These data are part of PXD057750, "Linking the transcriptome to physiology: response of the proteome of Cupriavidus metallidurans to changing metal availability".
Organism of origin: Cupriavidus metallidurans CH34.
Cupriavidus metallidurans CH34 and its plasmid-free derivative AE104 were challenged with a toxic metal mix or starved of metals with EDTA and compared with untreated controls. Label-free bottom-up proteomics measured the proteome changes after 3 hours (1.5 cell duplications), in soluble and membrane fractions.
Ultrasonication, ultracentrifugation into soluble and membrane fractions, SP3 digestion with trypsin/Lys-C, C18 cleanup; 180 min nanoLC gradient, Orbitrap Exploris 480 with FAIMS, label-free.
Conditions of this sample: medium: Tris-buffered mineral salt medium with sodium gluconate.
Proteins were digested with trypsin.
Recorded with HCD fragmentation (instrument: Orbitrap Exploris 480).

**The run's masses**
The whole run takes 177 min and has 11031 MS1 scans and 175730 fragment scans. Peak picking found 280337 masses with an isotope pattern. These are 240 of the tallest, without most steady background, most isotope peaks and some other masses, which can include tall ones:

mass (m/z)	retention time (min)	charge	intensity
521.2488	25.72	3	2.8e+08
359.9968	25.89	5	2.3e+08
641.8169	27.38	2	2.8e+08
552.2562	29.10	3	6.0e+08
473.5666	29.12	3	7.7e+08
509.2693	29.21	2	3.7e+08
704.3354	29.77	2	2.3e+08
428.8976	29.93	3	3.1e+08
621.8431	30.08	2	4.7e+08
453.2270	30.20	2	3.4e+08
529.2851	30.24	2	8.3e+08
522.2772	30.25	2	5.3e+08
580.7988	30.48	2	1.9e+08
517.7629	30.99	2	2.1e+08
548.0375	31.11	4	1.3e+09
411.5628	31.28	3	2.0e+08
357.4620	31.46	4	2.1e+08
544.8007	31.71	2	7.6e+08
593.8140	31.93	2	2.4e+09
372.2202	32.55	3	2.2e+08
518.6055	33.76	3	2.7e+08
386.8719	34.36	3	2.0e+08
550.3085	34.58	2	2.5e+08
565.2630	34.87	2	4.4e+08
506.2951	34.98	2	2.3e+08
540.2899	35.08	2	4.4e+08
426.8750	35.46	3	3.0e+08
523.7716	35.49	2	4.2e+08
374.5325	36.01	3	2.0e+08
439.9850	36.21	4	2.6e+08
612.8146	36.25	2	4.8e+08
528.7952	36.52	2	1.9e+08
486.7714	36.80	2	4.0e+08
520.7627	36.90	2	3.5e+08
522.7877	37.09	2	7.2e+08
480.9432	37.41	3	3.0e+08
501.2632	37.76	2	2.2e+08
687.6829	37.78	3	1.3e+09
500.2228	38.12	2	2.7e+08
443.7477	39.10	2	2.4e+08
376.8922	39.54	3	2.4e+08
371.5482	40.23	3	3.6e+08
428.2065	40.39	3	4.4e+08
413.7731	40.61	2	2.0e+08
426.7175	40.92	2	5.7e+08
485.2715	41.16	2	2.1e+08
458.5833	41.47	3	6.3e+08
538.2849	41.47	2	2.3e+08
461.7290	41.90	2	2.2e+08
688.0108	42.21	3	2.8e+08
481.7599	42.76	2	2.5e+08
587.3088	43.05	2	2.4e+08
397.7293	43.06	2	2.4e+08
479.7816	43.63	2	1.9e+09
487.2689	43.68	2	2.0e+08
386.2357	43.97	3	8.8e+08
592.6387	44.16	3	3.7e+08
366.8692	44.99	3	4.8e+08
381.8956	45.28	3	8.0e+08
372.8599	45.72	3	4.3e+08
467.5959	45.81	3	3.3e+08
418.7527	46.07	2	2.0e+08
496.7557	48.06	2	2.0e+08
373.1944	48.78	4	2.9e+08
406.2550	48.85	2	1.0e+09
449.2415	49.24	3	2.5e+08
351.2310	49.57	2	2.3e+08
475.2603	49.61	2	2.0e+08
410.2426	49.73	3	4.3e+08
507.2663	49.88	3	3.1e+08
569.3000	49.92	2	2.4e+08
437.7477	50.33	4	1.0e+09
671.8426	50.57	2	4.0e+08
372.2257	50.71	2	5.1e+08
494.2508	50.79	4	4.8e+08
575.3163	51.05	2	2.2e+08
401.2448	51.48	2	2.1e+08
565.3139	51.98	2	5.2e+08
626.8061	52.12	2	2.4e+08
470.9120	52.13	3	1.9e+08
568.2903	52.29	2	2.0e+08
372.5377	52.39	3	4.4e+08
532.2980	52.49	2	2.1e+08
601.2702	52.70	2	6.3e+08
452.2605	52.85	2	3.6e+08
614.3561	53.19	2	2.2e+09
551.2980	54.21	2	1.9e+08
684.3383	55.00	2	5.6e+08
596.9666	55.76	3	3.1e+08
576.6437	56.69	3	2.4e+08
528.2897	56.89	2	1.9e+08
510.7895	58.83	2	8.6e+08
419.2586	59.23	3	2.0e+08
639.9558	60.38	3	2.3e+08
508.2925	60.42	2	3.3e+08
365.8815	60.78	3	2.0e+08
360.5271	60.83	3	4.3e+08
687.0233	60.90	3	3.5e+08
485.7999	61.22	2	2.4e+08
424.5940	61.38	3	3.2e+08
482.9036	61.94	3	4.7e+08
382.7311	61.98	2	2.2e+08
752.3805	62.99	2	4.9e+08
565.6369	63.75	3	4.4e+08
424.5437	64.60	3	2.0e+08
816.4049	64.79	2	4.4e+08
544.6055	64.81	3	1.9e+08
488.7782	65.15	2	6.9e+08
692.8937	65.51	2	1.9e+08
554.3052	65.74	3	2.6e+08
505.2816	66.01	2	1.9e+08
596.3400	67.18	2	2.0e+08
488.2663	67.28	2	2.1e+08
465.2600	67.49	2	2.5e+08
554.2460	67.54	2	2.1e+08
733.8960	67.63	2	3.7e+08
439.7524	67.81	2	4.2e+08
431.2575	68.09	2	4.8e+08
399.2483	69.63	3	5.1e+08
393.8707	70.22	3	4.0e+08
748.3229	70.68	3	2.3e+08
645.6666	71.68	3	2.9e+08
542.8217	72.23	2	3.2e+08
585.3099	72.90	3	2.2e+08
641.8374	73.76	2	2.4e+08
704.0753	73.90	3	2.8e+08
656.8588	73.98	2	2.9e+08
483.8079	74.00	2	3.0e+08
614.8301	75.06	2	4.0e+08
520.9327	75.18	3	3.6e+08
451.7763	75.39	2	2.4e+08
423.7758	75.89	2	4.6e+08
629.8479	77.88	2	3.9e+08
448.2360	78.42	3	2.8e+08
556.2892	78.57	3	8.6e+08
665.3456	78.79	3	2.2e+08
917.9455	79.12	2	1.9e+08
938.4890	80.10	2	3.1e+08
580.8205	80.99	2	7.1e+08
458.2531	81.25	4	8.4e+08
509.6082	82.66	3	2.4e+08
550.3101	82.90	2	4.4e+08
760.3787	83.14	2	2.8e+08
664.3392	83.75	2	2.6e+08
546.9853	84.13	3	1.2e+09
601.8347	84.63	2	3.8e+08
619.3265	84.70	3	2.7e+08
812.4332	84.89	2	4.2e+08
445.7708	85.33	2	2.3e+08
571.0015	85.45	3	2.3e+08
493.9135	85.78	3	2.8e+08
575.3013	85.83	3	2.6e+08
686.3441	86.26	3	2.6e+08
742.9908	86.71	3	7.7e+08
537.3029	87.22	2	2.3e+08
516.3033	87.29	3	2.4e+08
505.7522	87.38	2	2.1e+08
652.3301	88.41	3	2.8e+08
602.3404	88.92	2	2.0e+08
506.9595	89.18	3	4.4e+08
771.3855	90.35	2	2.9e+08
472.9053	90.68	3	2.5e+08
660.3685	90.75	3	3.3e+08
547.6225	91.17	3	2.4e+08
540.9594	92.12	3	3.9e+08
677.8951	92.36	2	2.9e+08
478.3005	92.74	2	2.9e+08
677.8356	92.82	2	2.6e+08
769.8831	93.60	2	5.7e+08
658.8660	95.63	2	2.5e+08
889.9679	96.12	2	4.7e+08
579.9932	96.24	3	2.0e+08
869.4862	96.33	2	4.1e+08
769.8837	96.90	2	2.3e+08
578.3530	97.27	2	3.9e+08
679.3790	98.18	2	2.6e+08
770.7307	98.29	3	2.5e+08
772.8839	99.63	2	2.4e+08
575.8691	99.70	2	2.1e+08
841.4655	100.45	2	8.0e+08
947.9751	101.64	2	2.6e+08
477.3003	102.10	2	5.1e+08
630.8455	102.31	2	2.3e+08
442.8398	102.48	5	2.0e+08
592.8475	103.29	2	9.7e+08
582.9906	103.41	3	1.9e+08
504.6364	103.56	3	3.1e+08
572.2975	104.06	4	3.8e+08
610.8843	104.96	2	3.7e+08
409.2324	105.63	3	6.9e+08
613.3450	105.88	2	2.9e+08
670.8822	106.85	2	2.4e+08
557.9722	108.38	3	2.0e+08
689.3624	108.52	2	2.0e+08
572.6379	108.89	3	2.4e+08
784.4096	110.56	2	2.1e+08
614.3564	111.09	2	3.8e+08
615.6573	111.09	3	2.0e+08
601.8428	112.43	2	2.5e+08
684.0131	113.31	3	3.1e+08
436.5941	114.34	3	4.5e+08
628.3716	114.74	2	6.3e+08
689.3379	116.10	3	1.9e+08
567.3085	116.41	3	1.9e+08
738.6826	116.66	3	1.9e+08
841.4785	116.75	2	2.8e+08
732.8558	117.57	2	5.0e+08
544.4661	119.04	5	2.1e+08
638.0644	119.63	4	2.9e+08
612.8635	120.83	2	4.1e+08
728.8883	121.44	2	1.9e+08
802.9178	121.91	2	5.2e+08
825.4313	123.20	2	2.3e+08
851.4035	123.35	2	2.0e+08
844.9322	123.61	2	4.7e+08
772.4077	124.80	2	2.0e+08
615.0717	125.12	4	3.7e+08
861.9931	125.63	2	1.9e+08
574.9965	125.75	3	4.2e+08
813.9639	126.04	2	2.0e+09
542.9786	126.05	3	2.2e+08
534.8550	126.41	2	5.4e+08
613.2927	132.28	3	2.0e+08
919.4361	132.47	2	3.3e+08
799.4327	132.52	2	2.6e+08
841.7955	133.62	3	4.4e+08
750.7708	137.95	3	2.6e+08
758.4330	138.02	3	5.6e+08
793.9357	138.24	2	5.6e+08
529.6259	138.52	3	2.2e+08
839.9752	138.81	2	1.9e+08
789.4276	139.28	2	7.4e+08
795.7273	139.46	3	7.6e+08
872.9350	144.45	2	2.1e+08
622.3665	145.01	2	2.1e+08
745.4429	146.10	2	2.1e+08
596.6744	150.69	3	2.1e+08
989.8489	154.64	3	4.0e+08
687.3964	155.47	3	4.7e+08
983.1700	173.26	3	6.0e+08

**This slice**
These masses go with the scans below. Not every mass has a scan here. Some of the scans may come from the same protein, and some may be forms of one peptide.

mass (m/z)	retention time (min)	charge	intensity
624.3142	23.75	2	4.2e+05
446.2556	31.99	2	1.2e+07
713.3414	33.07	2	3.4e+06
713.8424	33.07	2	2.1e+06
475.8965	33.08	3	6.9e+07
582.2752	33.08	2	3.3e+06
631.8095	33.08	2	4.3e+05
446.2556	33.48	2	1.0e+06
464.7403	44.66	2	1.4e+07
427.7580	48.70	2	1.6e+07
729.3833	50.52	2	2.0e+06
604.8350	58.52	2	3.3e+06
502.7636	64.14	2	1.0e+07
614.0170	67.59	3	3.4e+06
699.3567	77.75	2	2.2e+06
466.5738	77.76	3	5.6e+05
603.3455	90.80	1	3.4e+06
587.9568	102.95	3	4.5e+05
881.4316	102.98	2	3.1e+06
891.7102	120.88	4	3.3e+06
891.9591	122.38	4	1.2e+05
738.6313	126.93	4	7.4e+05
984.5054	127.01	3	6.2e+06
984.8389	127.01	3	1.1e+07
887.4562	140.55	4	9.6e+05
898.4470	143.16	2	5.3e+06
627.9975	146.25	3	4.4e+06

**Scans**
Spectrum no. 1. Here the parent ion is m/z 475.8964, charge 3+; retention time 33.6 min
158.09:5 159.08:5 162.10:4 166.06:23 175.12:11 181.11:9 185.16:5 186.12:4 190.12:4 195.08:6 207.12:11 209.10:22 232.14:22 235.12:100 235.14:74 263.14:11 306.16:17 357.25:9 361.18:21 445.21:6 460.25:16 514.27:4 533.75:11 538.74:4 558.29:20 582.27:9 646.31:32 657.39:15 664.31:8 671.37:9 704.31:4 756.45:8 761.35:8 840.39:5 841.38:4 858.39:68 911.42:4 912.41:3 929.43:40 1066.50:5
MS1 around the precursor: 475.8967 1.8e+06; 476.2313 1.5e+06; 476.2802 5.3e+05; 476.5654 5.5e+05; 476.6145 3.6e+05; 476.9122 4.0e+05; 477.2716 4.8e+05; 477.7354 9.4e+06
Ranking: {"YVPHAPDGEVEGR": "high"}
Source protein: LysM domain-containing protein (Rmet_3566, Q1LHD8)
What each peak is: y1-NH3 158.09, y1 175.12, int HA-CO 181.11, int PH-CO 207.12, int HA 209.10, y2 232.14, int PH 235.12, a2 235.14, b2 263.14, int PHA 306.16, y3 361.18, y4 460.25, y10(2+) 533.75, y11(2+) 582.27, y6 646.31, y7 761.35, y8-H2O 840.39, y8-NH3 841.38, y8 858.39, y9-H2O 911.42, y9-NH3 912.41, y9 929.43, y10 1066.50

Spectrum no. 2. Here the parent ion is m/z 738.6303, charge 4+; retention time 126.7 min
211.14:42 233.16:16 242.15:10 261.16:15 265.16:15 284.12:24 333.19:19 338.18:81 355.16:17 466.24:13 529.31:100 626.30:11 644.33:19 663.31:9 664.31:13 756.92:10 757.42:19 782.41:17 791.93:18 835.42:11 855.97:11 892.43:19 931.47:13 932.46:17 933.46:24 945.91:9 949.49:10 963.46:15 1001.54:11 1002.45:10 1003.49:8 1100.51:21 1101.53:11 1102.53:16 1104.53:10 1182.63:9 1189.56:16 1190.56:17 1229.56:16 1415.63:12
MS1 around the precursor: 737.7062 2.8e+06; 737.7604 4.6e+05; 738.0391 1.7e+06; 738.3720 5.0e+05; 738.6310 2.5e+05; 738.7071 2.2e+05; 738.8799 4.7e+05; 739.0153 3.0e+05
Ranking: {"GIAPADASLGSDWQAFRPASPVLDPVTGR": "fairly high"}
Source protein: LysM domain-containing protein (Rmet_3566, Q1LHD8)
What each peak is: b3 242.15, y5(2+) 265.16, int PAD 284.12, y3 333.19, int APAD 355.16, y5 529.31, y6 644.33, y7 757.42, y15(2+) 791.93, y16(2+) 855.97

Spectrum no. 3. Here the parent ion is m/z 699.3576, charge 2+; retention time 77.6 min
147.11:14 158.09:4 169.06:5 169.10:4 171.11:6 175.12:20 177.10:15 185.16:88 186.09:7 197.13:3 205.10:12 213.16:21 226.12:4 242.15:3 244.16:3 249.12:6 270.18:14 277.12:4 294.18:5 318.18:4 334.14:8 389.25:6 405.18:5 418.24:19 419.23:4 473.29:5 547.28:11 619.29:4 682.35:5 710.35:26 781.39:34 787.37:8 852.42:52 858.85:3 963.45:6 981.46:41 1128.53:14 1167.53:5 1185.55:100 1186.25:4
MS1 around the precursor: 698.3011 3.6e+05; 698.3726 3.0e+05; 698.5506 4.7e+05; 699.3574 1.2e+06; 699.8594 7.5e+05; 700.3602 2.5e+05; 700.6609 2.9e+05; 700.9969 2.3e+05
Ranking: {"VIGFEAAYEGSVR": "high"}
Source protein: LysM domain-containing protein (Rmet_3566, Q1LHD8)
What each peak is: y1-NH3 158.09, int IG 171.11, y1 175.12, int GF-CO 177.10, a2 185.16, int GF 205.10, b2 213.16, int FE-CO 249.12, b3 270.18, int FE 277.12, int IGF 318.18, int GFE 334.14, int GFEA 405.18, y4 418.24, y5 547.28, y6 710.35, y7 781.39, y8 852.42, y9-H2O 963.45, y9 981.46, y10 1128.53, y11-H2O 1167.53, y11 1185.55

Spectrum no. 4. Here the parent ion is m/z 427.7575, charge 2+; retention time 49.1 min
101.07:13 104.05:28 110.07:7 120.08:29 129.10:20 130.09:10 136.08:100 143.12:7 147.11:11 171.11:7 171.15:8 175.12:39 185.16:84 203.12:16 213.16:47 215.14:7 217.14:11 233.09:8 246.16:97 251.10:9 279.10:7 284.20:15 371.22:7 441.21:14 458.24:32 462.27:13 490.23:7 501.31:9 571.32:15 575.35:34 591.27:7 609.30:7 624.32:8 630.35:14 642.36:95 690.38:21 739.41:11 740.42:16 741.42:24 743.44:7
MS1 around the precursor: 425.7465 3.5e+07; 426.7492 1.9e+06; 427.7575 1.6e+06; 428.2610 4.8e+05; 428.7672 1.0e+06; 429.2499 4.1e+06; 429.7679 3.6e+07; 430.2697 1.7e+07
Ranking: {"IVALPDAR": "high"}
Source protein: LysM domain-containing protein (Rmet_3566, Q1LHD8)
What each peak is: int VA-CO 143.12, int VA 171.11, y1 175.12, a2 185.16, b2 213.16, y2 246.16, b3 284.20, y7(2+) 371.22, y4-NH3 441.21, y4 458.24, y5 571.32, y6 642.36, y7 741.42

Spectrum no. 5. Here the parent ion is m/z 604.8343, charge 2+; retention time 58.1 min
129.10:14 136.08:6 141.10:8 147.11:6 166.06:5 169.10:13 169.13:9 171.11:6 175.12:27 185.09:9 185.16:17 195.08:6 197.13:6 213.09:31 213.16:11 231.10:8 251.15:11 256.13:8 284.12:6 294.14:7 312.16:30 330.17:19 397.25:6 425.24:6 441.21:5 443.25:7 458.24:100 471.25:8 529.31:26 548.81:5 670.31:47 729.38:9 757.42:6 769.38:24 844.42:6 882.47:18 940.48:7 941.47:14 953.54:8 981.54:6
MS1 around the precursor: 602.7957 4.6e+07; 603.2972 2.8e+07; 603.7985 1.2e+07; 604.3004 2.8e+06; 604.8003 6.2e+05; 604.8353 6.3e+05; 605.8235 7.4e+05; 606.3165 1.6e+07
Ranking: {"PASPVLDPVTGR": "medium"}
Source protein: LysM domain-containing protein (Rmet_3566, Q1LHD8), if the peptide is right
What each peak is: a2 141.10, b2 169.10, y1 175.12, b3 256.13, y5 529.31, y7 757.42, y9 953.54

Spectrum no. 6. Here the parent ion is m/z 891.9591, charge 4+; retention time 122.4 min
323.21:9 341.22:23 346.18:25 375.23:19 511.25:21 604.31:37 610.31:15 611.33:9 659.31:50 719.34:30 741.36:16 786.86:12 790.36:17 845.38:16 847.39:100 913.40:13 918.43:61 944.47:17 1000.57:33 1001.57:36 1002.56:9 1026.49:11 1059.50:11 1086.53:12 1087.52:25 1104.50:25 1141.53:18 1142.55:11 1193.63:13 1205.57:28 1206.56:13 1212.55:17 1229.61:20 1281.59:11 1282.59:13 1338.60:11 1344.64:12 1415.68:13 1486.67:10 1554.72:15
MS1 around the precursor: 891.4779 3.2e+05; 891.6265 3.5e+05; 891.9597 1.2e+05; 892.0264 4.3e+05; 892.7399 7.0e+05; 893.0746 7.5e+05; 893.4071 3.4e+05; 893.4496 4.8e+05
Ranking: {"QIVVLNIGANAGLEPGHVLALSSDGGHVADPTDGNR picked at isotope +1": "low", "QIVVLN(deam)IGANAGLEPGHVLALSSDGGHVADPTDGNR": "very low", "QIVVLNIGAN(deam)AGLEPGHVLALSSDGGHVADPTDGNR": "very low"}
Either deamidation, or the instrument picked a heavier isotope.
Source protein: LysM domain-containing protein (Rmet_3566, Q1LHD8), if the peptide is right
What each peak is, taking the likeliest candidate: b3-H2O 323.21, b3 341.22, y3 346.18, y6 659.31, y16-H2O(2+) 790.36, y8 845.38, y22(2+) 1086.53, y23-NH3(2+) 1142.55

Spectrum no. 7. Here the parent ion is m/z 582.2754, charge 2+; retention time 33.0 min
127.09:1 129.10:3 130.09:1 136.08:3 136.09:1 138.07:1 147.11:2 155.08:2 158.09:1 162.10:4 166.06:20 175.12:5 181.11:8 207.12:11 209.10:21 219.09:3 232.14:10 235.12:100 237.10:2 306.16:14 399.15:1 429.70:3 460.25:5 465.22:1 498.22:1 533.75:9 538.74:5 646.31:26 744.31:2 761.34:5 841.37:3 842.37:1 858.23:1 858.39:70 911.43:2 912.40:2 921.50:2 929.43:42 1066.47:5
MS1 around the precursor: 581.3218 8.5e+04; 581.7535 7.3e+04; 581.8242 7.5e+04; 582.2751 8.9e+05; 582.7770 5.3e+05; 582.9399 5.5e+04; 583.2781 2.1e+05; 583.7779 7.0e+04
Relative to scan 1, this peptide measures about 262.13 Da lighter. The two peak together, so the shorter may have broken off the longer in the ion source. Recurring here: scan 1's y1, y2, y4, y6, y7, y8, y9 and y10(2+).
Ranking: {"PHAPDGEVEGR": "high"}
Source protein: LysM domain-containing protein (Rmet_3566, Q1LHD8)
What each peak is: y1-NH3 158.09, y1 175.12, int HA-CO 181.11, a2 207.12, int HA 209.10, y2 232.14, b2 235.12, b3 306.16, int PDGE 399.15, y8(2+) 429.70, y4 460.25, y9(2+) 465.22, int PDGEV 498.22, y10(2+) 533.75, y6 646.31, y7-NH3 744.31, y7 761.34, y8-NH3 841.37, y8 858.39, y9-H2O 911.43, y9-NH3 912.40, y9 929.43

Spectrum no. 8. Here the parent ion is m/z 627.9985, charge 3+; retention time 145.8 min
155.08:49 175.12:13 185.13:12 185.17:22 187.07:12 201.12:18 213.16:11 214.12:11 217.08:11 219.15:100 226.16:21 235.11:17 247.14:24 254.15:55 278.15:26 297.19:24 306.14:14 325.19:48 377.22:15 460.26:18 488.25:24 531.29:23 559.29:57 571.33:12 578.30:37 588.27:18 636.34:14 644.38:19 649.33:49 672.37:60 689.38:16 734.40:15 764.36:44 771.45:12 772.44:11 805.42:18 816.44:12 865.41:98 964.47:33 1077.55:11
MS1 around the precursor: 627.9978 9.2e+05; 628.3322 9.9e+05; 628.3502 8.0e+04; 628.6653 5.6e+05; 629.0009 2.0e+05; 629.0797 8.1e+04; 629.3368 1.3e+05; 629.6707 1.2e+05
Ranking: {"VFPGVAYALVTDASNVMK": "high"}
Source protein: LysM domain-containing protein (Rmet_3566, Q1LHD8)
What each peak is: int PG 155.08, int AL 185.13, int LV-CO 185.17, int DA 187.07, int VT 201.12, int LV 213.16, int NV 214.12, int TD 217.08, a2 219.15, int AY 235.11, b2 247.14, int PGV 254.15, y2 278.15, int AYA 306.14, int PGVA 325.19, y3 377.22, int PGVAY 488.25, int PGVAYA 559.29, b6 571.33, y5 578.30, y6 649.33, b7 734.40, y7 764.36, b8 805.42, y8 865.41, y9 964.47, y10 1077.55

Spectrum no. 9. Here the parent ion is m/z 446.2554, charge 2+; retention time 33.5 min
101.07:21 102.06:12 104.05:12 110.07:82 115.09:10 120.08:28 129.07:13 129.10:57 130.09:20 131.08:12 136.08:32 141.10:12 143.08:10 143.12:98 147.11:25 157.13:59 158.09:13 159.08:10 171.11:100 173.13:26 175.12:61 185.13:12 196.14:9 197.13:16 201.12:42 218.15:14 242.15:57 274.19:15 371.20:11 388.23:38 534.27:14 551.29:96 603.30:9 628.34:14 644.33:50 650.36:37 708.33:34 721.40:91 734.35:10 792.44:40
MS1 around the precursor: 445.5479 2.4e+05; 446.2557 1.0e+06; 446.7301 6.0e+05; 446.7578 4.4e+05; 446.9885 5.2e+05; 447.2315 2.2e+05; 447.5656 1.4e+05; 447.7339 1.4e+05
Ranking: {"VAAVYGGVR": "high"}
Source protein: LysM domain-containing protein (Rmet_3566, Q1LHD8)
What each peak is: int AA-CO 115.09, immonium Y 136.08, int AA 143.08, a2 143.12, y1-NH3 158.09, b2 171.11, y1 175.12, b3 242.15, y2 274.19, y4-NH3 371.20, y4 388.23, y5-NH3 534.27, y5 551.29, y6 650.36, y7 721.40, y8 792.44

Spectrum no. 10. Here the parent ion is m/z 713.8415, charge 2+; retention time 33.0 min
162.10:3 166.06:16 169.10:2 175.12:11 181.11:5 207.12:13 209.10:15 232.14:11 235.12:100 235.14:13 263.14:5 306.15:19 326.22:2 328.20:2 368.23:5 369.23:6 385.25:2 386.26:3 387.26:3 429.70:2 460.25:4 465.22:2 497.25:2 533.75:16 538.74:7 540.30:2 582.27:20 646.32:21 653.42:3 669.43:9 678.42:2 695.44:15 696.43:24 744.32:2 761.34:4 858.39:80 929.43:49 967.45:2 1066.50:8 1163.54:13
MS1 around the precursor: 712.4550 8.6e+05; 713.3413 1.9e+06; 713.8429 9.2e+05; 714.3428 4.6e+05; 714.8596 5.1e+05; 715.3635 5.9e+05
Ranking: {"YVPHAPDGEVEGR picked at isotope +1": "high"}
Source protein: LysM domain-containing protein (Rmet_3566, Q1LHD8)
What each peak is: int AP 169.10, y1 175.12, int HA-CO 181.11, int PH-CO 207.12, int HA 209.10, y2 232.14, int PH 235.12, a2 235.14, b2 263.14, int PHA 306.15, y8(2+) 429.70, y4 460.25, y9(2+) 465.22, b4 497.25, y10(2+) 533.75, y11(2+) 582.27, y6 646.32, y7-NH3 744.32, y7 761.34, y8 858.39, y9 929.43, y10 1066.50, y11 1163.54

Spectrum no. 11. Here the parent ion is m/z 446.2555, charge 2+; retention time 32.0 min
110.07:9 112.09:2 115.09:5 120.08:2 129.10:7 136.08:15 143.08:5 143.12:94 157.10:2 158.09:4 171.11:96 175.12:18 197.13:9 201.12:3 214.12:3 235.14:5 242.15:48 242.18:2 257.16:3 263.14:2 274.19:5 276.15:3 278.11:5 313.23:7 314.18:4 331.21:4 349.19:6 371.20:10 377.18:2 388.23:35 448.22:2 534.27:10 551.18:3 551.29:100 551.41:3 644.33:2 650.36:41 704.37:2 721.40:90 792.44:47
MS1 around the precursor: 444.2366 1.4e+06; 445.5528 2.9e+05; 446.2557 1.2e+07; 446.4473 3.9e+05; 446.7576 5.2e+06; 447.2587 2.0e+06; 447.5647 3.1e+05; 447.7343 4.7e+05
The same precursor as scan 9, but 2 min earlier. The peaks in common include that scan's b3, y1, y2, y4, y5, y6, y7 and y8.
Ranking: {"VAAVYGGVR": "high"}
Source protein: LysM domain-containing protein (Rmet_3566, Q1LHD8)
What each peak is: immonium R-NH3 112.09, int AA-CO 115.09, int GV-CO 129.10, immonium Y 136.08, int AA 143.08, a2 143.12, int GV 157.10, y1-NH3 158.09, b2 171.11, y1 175.12, int GGV 214.12, int VY-CO 235.14, b3 242.15, y2-NH3 257.16, int VY 263.14, y2 274.19, y5(2+) 276.15, int YGG 278.11, y3-NH3 314.18, y3 331.21, y4-NH3 371.20, int VYGG 377.18, y4 388.23, y5-NH3 534.27, y5 551.29, y6 650.36, y7-NH3 704.37, y7 721.40, y8 792.44

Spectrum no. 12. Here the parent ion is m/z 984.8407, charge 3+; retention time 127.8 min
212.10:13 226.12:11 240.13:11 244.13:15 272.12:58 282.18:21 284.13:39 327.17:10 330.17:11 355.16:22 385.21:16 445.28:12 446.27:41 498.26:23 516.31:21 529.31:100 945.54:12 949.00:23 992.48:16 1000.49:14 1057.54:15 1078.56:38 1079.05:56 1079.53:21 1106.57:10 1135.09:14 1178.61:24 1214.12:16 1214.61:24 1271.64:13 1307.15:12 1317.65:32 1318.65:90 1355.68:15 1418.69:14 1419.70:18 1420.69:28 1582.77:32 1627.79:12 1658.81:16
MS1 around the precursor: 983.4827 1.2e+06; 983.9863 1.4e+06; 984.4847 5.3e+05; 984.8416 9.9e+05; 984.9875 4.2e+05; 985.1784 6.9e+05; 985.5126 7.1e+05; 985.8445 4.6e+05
Ranking: {"GIAPADASLGSDWQAFRPASPVLDPVTGR picked at isotope +1": "fairly high"}
Source protein: LysM domain-containing protein (Rmet_3566, Q1LHD8)
What each peak is: int APA 240.13, int IAP 282.18, int PAD 284.13, int APAD 355.16, y5 529.31, y17(2+) 949.00, y20(2+) 1078.56, y20(2+) 13C 1079.05, y21(2+) 1135.09, y22(2+) 1178.61, y23(2+) 1214.12, y24(2+) 1271.64, y25(2+) 1307.15, y26(2+) 1355.68

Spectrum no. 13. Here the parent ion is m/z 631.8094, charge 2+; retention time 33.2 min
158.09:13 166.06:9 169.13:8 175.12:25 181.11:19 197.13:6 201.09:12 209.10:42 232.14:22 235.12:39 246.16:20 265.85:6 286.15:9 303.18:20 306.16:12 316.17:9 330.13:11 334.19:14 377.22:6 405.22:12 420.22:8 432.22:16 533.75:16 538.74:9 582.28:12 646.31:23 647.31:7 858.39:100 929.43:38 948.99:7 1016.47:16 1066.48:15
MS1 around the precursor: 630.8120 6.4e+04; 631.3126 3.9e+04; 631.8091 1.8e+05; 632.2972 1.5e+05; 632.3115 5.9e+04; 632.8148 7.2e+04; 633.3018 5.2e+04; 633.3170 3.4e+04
Relative to scan 7, the neutral mass is about 99.07 Da heavier. The two peak together, so the shorter may have broken off the longer in the ion source. The peaks in common include that scan's y1, y2, y6, y8, y9 and y10(2+). Shifted by that mass: scan 7's b2 to 334.19 (b3 here), b3 to 405.22 (b4 here).
Ranking: {"VPHAPDGEVEGR": "high"}
Source protein: LysM domain-containing protein (Rmet_3566, Q1LHD8)
What each peak is: y1-NH3 158.09, a2 169.13, y1 175.12, int HA-CO 181.11, b2 197.13, int HA 209.10, y2 232.14, int PH 235.12, int PHA 306.16, b3-H2O 316.17, b3 334.19, b4 405.22, y10(2+) 533.75, y11(2+) 582.28, y6 646.31, y8 858.39, y9 929.43, y10 1066.48

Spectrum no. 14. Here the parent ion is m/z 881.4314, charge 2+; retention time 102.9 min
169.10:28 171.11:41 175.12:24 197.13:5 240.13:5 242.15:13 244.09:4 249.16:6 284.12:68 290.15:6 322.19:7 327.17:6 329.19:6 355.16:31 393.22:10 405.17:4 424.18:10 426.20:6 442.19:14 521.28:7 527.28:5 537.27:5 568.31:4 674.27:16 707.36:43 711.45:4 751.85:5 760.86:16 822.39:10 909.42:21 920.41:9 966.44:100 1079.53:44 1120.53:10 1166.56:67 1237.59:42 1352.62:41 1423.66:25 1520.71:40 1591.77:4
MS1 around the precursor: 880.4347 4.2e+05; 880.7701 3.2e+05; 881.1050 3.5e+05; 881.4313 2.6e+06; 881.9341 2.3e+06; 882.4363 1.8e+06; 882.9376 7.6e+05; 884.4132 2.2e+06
Ranking: {"GIAPADASLGSDWQAFR": "high"}
Source protein: LysM domain-containing protein (Rmet_3566, Q1LHD8)
What each peak is: int AP 169.10, b2 171.11, y1 175.12, int APA 240.13, b3 242.15, int PAD 284.12, y2 322.19, int APAD 355.16, y3 393.22, int PADAS 442.19, y4 521.28, y5 707.36, y14-H2O(2+) 751.85, y14(2+) 760.86, y6 822.39, y7 909.42, y8 966.44, y9 1079.53, y10 1166.56, y11 1237.59, y12 1352.62, y13 1423.66, y14 1520.71

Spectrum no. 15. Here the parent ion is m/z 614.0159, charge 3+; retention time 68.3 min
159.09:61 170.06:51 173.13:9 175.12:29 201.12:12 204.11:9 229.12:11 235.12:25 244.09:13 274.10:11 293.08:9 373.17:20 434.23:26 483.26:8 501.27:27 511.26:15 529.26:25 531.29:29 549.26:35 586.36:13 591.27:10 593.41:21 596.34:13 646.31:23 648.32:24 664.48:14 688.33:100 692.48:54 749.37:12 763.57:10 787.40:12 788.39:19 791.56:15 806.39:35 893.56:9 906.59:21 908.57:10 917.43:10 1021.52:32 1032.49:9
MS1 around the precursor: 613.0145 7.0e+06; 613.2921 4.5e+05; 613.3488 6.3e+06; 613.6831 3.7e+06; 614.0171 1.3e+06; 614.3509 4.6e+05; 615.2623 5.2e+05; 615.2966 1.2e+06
Ranking: {"LIRPLVVDQGTVDTSAR": "high"}
Source protein: LysM domain-containing protein (Rmet_3566, Q1LHD8)
What each peak is: y1 175.12, int GTVD 373.17, y4 434.23, y5 549.26, b5 593.41, y6 648.32, a6 664.48, b6 692.48, y7 749.37, y8-H2O 788.39, b7 791.56, y8 806.39, b8 906.59, y9-NH3 917.43

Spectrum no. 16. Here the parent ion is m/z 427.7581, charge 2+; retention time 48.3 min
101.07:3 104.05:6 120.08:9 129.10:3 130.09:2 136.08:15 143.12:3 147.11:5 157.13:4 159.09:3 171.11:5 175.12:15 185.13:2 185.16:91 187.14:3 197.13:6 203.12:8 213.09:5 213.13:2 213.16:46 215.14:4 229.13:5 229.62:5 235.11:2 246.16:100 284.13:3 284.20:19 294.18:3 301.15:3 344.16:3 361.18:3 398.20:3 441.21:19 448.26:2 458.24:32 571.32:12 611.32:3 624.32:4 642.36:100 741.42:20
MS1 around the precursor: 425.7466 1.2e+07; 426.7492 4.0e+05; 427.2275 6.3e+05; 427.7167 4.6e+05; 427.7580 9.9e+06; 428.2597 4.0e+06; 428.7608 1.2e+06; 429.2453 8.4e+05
Same precursor as scan 4. Recurring here: that scan's b2, b3, y1, y2, y4, y5, y6 and y7.
Ranking: {"IVALPDAR": "high"}
Source protein: LysM domain-containing protein (Rmet_3566, Q1LHD8)
What each peak is: int VA-CO 143.12, int VA 171.11, y1 175.12, a2 185.16, int PD 213.09, b2 213.16, y2-NH3 229.13, y4(2+) 229.62, y2 246.16, b3 284.20, y3-NH3 344.16, y3 361.18, y4-NH3 441.21, y4 458.24, y5 571.32, y6 642.36, y7 741.42

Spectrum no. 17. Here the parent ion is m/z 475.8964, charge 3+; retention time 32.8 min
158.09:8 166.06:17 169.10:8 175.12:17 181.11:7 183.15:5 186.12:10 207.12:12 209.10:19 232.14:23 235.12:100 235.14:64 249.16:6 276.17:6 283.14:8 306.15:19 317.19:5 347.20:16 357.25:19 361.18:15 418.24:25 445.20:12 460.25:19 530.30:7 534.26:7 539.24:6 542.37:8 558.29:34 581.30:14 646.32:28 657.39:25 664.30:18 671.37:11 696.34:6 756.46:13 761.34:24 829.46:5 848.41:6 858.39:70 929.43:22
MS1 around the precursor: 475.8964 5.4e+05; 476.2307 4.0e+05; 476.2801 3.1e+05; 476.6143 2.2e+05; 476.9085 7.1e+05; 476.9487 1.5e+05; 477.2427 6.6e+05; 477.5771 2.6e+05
Same precursor as scan 1. Shared peaks include scan 1's y1, y2, y3, y4, y6, y7, y8 and y9.
Ranking: {"YVPHAPDGEVEGR": "high"}
Source protein: LysM domain-containing protein (Rmet_3566, Q1LHD8)
What each peak is: y1-NH3 158.09, y1 175.12, y2 232.14, a2 235.14, int PHA 306.15, y3 361.18, y4 460.25, y6 646.32, y7 761.34, y8 858.39, y9 929.43

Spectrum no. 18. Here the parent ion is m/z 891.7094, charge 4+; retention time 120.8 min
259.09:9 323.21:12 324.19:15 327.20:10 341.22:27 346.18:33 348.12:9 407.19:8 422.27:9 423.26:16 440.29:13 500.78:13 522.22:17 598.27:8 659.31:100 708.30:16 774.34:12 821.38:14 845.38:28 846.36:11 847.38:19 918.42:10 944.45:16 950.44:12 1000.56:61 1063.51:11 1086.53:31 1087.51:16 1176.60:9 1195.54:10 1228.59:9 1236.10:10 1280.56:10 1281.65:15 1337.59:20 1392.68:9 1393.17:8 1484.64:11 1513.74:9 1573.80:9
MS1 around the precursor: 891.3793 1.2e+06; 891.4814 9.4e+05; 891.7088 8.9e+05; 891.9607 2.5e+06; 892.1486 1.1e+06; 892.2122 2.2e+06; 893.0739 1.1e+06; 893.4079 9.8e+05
Ranking: {"QIVVLNIGANAGLEPGHVLALSSDGGHVADPTDGNR": "fairly high"}
Source protein: LysM domain-containing protein (Rmet_3566, Q1LHD8)
What each peak is: b3-H2O 323.21, b3-NH3 324.19, int VLN 327.20, b3 341.22, y3 346.18, b4-H2O 422.27, b4-NH3 423.26, b4 440.29, y12(2+) 598.27, y6 659.31, y7 774.34, y8 845.38, y9 944.45, y10-H2O 1063.51, y22(2+) 1086.53, y12 1195.54, y25(2+) 1236.10, y29(2+) 1392.68, y15 1484.64
Likely also present: EEWGGC(cam)LELWDMEK (2+, m/z 891.38): b2 259.09, y3 407.19, y4 522.22, y5 708.30, y6 821.38, y7 950.44, y10 1280.56, y11 1337.59

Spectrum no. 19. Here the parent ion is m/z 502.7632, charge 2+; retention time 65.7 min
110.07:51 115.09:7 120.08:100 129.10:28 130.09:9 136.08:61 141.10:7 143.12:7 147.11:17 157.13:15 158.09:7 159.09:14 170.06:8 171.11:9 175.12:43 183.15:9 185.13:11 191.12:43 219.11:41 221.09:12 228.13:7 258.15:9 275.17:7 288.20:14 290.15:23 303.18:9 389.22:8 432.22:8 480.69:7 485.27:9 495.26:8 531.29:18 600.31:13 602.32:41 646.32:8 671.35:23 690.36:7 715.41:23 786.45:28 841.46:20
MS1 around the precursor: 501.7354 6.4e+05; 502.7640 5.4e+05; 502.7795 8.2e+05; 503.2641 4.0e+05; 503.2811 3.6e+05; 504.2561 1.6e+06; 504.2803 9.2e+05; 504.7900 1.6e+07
Ranking: {"YGLAYVYR": "high"}
Source protein: LysM domain-containing protein (Rmet_3566, Q1LHD8)
What each peak is: immonium Y 136.08, y1-NH3 158.09, y1 175.12, b2 221.09, y4 600.31, y5 671.35, y7 841.46
Likely also present: AFALAVEAGR (2+, m/z 502.78): b2 219.11, b3 290.15, y3 303.18, y4 432.22, y5 531.29, y6 602.32, y7 715.41, y8 786.45

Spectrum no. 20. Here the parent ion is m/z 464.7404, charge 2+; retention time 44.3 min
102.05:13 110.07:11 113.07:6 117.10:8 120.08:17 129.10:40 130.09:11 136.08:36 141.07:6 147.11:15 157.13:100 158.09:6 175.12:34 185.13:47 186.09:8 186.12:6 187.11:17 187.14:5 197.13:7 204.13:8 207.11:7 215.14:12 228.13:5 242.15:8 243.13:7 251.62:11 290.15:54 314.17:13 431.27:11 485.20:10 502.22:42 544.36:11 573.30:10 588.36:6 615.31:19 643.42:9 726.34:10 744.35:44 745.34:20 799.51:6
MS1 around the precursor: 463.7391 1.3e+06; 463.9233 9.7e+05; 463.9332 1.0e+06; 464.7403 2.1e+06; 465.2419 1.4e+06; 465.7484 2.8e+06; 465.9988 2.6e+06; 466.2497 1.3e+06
Ranking: {"AIELPDDR": "high"}
Source protein: LysM domain-containing protein (Rmet_3566, Q1LHD8)
What each peak is: immonium E 102.05, a2 157.13, y1-NH3 158.09, y1 175.12, b2 185.13, int IE-CO 215.14, int IE 243.13, y4(2+) 251.62, y2 290.15, b3 314.17, y4-NH3 485.20, y4 502.22, y5 615.31, y6-H2O 726.34, y6 744.35

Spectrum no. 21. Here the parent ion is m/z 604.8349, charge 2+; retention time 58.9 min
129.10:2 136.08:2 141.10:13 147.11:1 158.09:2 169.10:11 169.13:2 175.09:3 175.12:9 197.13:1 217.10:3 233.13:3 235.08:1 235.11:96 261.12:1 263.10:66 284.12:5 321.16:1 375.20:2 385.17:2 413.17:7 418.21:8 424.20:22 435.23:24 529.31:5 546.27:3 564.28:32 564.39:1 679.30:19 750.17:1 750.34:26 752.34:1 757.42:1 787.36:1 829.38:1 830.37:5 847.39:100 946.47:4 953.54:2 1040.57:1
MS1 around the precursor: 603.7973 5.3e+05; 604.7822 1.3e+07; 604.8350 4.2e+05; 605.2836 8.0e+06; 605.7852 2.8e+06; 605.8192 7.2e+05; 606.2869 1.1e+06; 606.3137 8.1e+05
Ranking: {"PASPVLDPVTGR": "medium"}
Source protein: LysM domain-containing protein (Rmet_3566, Q1LHD8), if the peptide is right
What each peak is: a2 141.10, y1-NH3 158.09, b2 169.10, y1 175.12, y5 529.31, y7 757.42, y9 953.54, y10 1040.57

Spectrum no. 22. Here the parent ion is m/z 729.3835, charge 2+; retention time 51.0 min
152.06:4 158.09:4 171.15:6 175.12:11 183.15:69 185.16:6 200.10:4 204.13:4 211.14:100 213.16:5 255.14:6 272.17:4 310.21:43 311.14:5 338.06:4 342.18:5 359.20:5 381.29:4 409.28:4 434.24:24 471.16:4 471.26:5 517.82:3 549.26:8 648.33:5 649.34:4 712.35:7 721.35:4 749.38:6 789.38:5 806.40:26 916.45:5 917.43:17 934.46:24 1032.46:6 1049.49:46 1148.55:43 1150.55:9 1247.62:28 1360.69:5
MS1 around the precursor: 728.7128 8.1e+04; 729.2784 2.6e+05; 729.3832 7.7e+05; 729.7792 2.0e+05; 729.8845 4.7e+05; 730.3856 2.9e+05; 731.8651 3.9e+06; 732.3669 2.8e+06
Compared with scan 15, this peptide measures about 382.27 Da lighter. Recurring here: scan 15's y1, y4, y5, y6, y7 and y8. Shifted by that mass: scan 15's b5 to 211.14 (b2 here), b6 to 310.21 (b3 here), b7 to 409.28 (b4 here).
Ranking: {"PLVVDQGTVDTSAR": "high"}
Source protein: LysM domain-containing protein (Rmet_3566, Q1LHD8)
What each peak is: y1-NH3 158.09, y1 175.12, a2 183.15, int LV-CO 185.16, b2 211.14, int LV 213.16, b3 310.21, a4 381.29, b4 409.28, y4 434.24, y5 549.26, y6 648.33, y7 749.38, y8-NH3 789.38, y8 806.40, y9-H2O 916.45, y9-NH3 917.43, y9 934.46, y10-NH3 1032.46, y10 1049.49, y11 1148.55, y12 1247.62, y13 1360.69

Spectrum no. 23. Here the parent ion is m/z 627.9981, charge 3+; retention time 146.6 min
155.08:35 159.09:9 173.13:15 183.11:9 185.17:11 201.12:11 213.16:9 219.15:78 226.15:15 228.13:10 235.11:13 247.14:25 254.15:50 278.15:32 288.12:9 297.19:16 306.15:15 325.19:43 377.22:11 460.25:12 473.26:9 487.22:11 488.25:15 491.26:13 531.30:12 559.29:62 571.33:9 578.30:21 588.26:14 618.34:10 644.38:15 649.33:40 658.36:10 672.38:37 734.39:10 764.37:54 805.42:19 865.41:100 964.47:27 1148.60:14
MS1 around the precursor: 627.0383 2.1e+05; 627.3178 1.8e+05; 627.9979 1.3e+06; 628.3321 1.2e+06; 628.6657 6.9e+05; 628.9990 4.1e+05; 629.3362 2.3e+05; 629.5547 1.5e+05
The same precursor as scan 8. Recurring here: that scan's b8, y2, y3, y5, y6, y7, y8 and y9.
Ranking: {"VFPGVAYALVTDASNVMK": "high"}
Source protein: LysM domain-containing protein (Rmet_3566, Q1LHD8)
What each peak is: int PG 155.08, int VT-CO 173.13, int VT-H2O 183.11, int LV-CO 185.17, int VT 201.12, int LV 213.16, a2 219.15, int GVA 228.13, int AY 235.11, b2 247.14, int PGV 254.15, y2 278.15, int TDA 288.12, int AYA 306.15, int PGVA 325.19, y3 377.22, int PGVAY 488.25, y4 491.26, int PGVAYA 559.29, b6 571.33, y5 578.30, y6 649.33, b7 734.39, y7 764.37, b8 805.42, y8 865.41, y9 964.47, y11 1148.60

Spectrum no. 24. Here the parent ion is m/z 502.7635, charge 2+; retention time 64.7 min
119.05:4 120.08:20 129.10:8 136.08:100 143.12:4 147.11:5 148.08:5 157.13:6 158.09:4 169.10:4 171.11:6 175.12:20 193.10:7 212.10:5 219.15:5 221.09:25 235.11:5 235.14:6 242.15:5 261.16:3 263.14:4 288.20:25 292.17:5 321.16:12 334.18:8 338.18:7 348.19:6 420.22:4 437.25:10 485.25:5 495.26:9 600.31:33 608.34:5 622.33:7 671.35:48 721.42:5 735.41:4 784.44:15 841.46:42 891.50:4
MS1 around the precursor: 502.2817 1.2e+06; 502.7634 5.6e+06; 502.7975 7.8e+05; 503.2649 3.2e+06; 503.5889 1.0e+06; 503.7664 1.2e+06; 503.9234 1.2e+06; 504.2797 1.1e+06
Same precursor as scan 19. Shared peaks include that scan's b2, y1, y4, y5 and y7.
Ranking: {"YGLAYVYR": "high"}
Source protein: LysM domain-containing protein (Rmet_3566, Q1LHD8)
What each peak is: immonium Y 136.08, int GL-CO 143.12, y1-NH3 158.09, int GL 171.11, y1 175.12, a2 193.10, b2 221.09, int AY 235.11, int YV-CO 235.14, int GLA 242.15, int YV 263.14, y2-NH3 321.16, b3 334.18, y2 338.18, y3-NH3 420.22, y3 437.25, y4 600.31, y5 671.35, y6 784.44, y7 841.46
Likely also present: NPALLFSGGK (2+, m/z 502.28): y1 147.11, b2 212.10, y3 261.16, y4 348.19, y5 495.26, y6 608.34, y7 721.42

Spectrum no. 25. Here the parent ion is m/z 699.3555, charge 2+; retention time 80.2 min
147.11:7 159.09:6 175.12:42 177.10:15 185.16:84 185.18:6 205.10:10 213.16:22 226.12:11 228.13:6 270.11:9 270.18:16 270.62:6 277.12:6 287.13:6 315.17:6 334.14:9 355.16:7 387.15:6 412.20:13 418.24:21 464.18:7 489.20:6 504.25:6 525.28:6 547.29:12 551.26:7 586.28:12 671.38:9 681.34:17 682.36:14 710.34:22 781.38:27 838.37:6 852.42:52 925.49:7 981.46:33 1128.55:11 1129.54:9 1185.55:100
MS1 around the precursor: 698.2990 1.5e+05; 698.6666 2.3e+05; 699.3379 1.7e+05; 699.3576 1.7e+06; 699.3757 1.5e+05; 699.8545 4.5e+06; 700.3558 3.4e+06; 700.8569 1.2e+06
Same precursor as scan 3, but 3 min later. Shared peaks include that scan's y1, y4, y5, y6, y7, y8, y9 and y11.
Ranking: {"VIGFEAAYEGSVR": "high"}
Source protein: LysM domain-containing protein (Rmet_3566, Q1LHD8)
What each peak is: y1 175.12, int GF-CO 177.10, a2 185.16, int GF 205.10, b2 213.16, b3 270.18, int FE 277.12, int GFE 334.14, y4 418.24, y5 547.29, y6 710.34, y7 781.38, y8 852.42, y9 981.46, y11 1185.55

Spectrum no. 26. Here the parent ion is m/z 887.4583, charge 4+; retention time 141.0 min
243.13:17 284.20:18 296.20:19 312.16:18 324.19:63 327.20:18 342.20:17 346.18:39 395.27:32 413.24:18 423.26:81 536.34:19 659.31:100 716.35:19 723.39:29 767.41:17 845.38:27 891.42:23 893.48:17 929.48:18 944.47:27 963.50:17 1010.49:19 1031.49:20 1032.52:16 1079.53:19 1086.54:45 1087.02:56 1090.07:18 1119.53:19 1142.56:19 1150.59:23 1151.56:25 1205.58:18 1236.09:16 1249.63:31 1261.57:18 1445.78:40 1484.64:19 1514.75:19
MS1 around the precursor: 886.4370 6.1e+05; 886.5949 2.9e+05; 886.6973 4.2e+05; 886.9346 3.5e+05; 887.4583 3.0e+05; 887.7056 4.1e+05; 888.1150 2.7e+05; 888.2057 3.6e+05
Relative to scan 18, the neutral mass is about 17.00 Da lighter. The peaks in common include scan 18's y3, y6, y8, y15, y22(2+) and y25(2+).
Ranking: {"(pyro)-QIVVLNIGANAGLEPGHVLALSSDGGHVADPTDGNR": "fairly high"}
Source protein: LysM domain-containing protein (Rmet_3566, Q1LHD8)
What each peak is: int LE 243.13, int VLA 284.20, a3 296.20, b3 324.19, int VLN 327.20, y3 346.18, a4 395.27, b4 423.26, b5 536.34, y6 659.31, y8 845.38, y18(2+) 891.42, b30(3+) 963.50, y22(2+) 1086.54, y25(2+) 1236.09, y15 1484.64

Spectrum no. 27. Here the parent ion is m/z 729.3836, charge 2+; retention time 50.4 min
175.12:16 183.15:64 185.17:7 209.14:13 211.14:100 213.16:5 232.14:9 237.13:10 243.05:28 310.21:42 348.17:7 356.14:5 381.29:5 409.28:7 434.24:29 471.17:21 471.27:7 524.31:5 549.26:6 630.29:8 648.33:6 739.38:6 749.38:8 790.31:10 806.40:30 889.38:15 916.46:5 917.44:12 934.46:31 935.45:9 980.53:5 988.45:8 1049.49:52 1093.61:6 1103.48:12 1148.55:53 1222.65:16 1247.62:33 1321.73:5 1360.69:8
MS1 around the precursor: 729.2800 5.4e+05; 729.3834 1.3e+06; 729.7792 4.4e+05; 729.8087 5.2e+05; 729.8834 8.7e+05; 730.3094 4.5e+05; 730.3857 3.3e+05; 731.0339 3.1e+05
The same precursor as scan 22. Shared peaks include scan 22's y6, y7, y8, y9, y10, y11, y12 and y13.
Ranking: {"PLVVDQGTVDTSAR": "high"}
Source protein: LysM domain-containing protein (Rmet_3566, Q1LHD8)
What each peak is: y1 175.12, a2 183.15, int LV-CO 185.17, b2 211.14, int LV 213.16, b3 310.21, a4 381.29, b4 409.28, y4 434.24, b5 524.31, y5 549.26, y6 648.33, y7 749.38, y8 806.40, y9-H2O 916.46, y9-NH3 917.44, y9 934.46, y10 1049.49, y11 1148.55, y12 1247.62, y13 1360.69

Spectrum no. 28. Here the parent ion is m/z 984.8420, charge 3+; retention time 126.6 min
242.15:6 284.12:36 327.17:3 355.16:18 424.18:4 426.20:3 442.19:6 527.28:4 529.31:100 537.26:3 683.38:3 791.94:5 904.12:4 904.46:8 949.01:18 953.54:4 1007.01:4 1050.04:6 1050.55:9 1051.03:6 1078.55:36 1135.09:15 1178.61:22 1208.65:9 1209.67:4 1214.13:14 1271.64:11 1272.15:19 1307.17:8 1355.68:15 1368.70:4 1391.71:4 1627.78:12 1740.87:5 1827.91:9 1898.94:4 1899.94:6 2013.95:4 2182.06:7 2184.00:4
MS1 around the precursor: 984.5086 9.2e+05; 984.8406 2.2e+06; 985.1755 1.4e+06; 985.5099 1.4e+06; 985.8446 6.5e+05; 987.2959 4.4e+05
Ranking: {"GIAPADASLGSDWQAFRPASPVLDPVTGR picked at isotope +1": "fairly high"}
Source protein: LysM domain-containing protein (Rmet_3566, Q1LHD8)
What each peak is: b3 242.15, int PAD 284.12, int APAD 355.16, int PADAS 442.19, y5 529.31, y15(2+) 791.94, y26(3+) 904.12, y26(3+) 13C 904.46, y17(2+) 949.01, y9 953.54, y19(2+) 1050.04, y19(2+) 13C 1050.55, y20(2+) 1078.55, y21(2+) 1135.09, y22(2+) 1178.61, y23(2+) 1214.13, y24(2+) 1271.64, y24(2+) 13C 1272.15, y25(2+) 1307.17, y26(2+) 1355.68

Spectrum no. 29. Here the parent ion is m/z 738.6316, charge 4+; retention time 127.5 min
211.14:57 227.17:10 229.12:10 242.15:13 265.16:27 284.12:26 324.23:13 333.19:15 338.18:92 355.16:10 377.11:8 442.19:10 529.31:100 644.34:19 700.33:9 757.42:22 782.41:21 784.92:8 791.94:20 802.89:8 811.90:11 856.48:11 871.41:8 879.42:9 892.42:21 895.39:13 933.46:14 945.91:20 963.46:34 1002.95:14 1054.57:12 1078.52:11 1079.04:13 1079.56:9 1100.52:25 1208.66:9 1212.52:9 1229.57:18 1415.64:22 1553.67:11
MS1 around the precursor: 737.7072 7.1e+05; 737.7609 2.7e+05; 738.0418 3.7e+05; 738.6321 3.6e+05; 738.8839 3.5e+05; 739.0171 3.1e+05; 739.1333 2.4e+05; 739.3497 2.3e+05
The same precursor as scan 2. The peaks in common include that scan's b3, y3, y5, y5(2+), y6, y7 and y15(2+).
Ranking: {"GIAPADASLGSDWQAFRPASPVLDPVTGR": "fairly high"}
Source protein: LysM domain-containing protein (Rmet_3566, Q1LHD8)
What each peak is: b3 242.15, y5(2+) 265.16, int PAD 284.12, y3 333.19, int APAD 355.16, int PADAS 442.19, y5 529.31, y6 644.34, y7 757.42, y15(2+) 791.94, y12 1208.66

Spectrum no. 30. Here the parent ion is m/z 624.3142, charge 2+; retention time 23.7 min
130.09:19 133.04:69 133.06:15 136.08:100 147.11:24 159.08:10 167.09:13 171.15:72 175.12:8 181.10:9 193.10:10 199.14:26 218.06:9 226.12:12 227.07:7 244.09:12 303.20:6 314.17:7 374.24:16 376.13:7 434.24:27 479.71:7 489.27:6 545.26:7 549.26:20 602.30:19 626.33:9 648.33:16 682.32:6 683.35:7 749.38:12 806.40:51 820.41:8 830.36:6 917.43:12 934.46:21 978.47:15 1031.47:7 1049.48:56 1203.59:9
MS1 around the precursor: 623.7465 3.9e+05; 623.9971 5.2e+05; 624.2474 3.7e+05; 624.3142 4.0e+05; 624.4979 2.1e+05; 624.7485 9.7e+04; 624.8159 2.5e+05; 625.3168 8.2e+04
Compared with scan 22, this peptide measures about 210.14 Da lighter. The peaks in common include scan 22's y1, y4, y5, y6, y7, y8, y9 and y10. Moved by the same mass: scan 22's b4 to 199.14 (b2 here).
Ranking: {"VVDQGTVDTSAR": "high"}
Source protein: LysM domain-containing protein (Rmet_3566, Q1LHD8)
What each peak is: int GT 159.08, a2 171.15, y1 175.12, b2 199.14, int DQ 244.09, b3 314.17, y4 434.24, y5 549.26, y6 648.33, y7 749.38, y8 806.40, y9-NH3 917.43, y9 934.46, y10-H2O 1031.47, y10 1049.48

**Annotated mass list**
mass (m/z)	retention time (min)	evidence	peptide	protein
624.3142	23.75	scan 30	VVDQGTVDTSAR	LysM domain-containing protein (Q1LHD8)
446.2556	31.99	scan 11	VAAVYGGVR	LysM domain-containing protein (Q1LHD8)
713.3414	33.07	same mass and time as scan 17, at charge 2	YVPHAPDGEVEGR	LysM domain-containing protein (Q1LHD8)
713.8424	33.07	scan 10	YVPHAPDGEVEGR picked at isotope +1	LysM domain-containing protein (Q1LHD8)
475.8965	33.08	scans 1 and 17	YVPHAPDGEVEGR	LysM domain-containing protein (Q1LHD8)
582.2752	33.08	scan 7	PHAPDGEVEGR	LysM domain-containing protein (Q1LHD8)
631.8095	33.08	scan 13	VPHAPDGEVEGR	LysM domain-containing protein (Q1LHD8)
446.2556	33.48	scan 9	VAAVYGGVR	LysM domain-containing protein (Q1LHD8)
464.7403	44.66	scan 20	AIELPDDR	LysM domain-containing protein (Q1LHD8)
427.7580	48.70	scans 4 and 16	IVALPDAR	LysM domain-containing protein (Q1LHD8)
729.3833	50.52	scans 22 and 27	PLVVDQGTVDTSAR	LysM domain-containing protein (Q1LHD8)
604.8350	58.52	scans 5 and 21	PASPVLDPVTGR (uncertain)	LysM domain-containing protein (Q1LHD8), if the peptide is right
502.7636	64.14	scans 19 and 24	YGLAYVYR	LysM domain-containing protein (Q1LHD8)
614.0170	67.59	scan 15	LIRPLVVDQGTVDTSAR	LysM domain-containing protein (Q1LHD8)
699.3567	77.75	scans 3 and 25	VIGFEAAYEGSVR	LysM domain-containing protein (Q1LHD8)
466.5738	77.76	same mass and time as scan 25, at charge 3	VIGFEAAYEGSVR	LysM domain-containing protein (Q1LHD8)
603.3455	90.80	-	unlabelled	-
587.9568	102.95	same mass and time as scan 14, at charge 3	GIAPADASLGSDWQAFR	LysM domain-containing protein (Q1LHD8)
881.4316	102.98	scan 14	GIAPADASLGSDWQAFR	LysM domain-containing protein (Q1LHD8)
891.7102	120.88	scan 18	QIVVLNIGANAGLEPGHVLALSSDGGHVADPTDGNR	LysM domain-containing protein (Q1LHD8)
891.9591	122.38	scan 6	QIVVLNIGANAGLEPGHVLALSSDGGHVADPTDGNR picked at isotope +1 (only a guess)	LysM domain-containing protein (Q1LHD8), if the peptide is right
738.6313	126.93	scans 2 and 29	GIAPADASLGSDWQAFRPASPVLDPVTGR	LysM domain-containing protein (Q1LHD8)
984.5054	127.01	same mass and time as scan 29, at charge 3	GIAPADASLGSDWQAFRPASPVLDPVTGR	LysM domain-containing protein (Q1LHD8)
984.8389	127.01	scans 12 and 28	GIAPADASLGSDWQAFRPASPVLDPVTGR picked at isotope +1	LysM domain-containing protein (Q1LHD8)
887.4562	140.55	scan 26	(pyro)-QIVVLNIGANAGLEPGHVLALSSDGGHVADPTDGNR	LysM domain-containing protein (Q1LHD8)
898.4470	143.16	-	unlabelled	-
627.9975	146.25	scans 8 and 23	VFPGVAYALVTDASNVMK	LysM domain-containing protein (Q1LHD8)

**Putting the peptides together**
- Scans 1, 2, 3, 4, 7, 8, 9, 10, 11, 12, 13, 14, 15, 16, 17, 18, 19, 20, 22, 23, 24, 25, 26, 27, 28, 29 and 30: 15 peptides of LysM domain-containing protein (Rmet_3566, Q1LHD8). These scans cover residues 135-159, 172-213, 253-274 and 280-349 of its 358 residues. Scans 5, 6 and 21 may belong here too.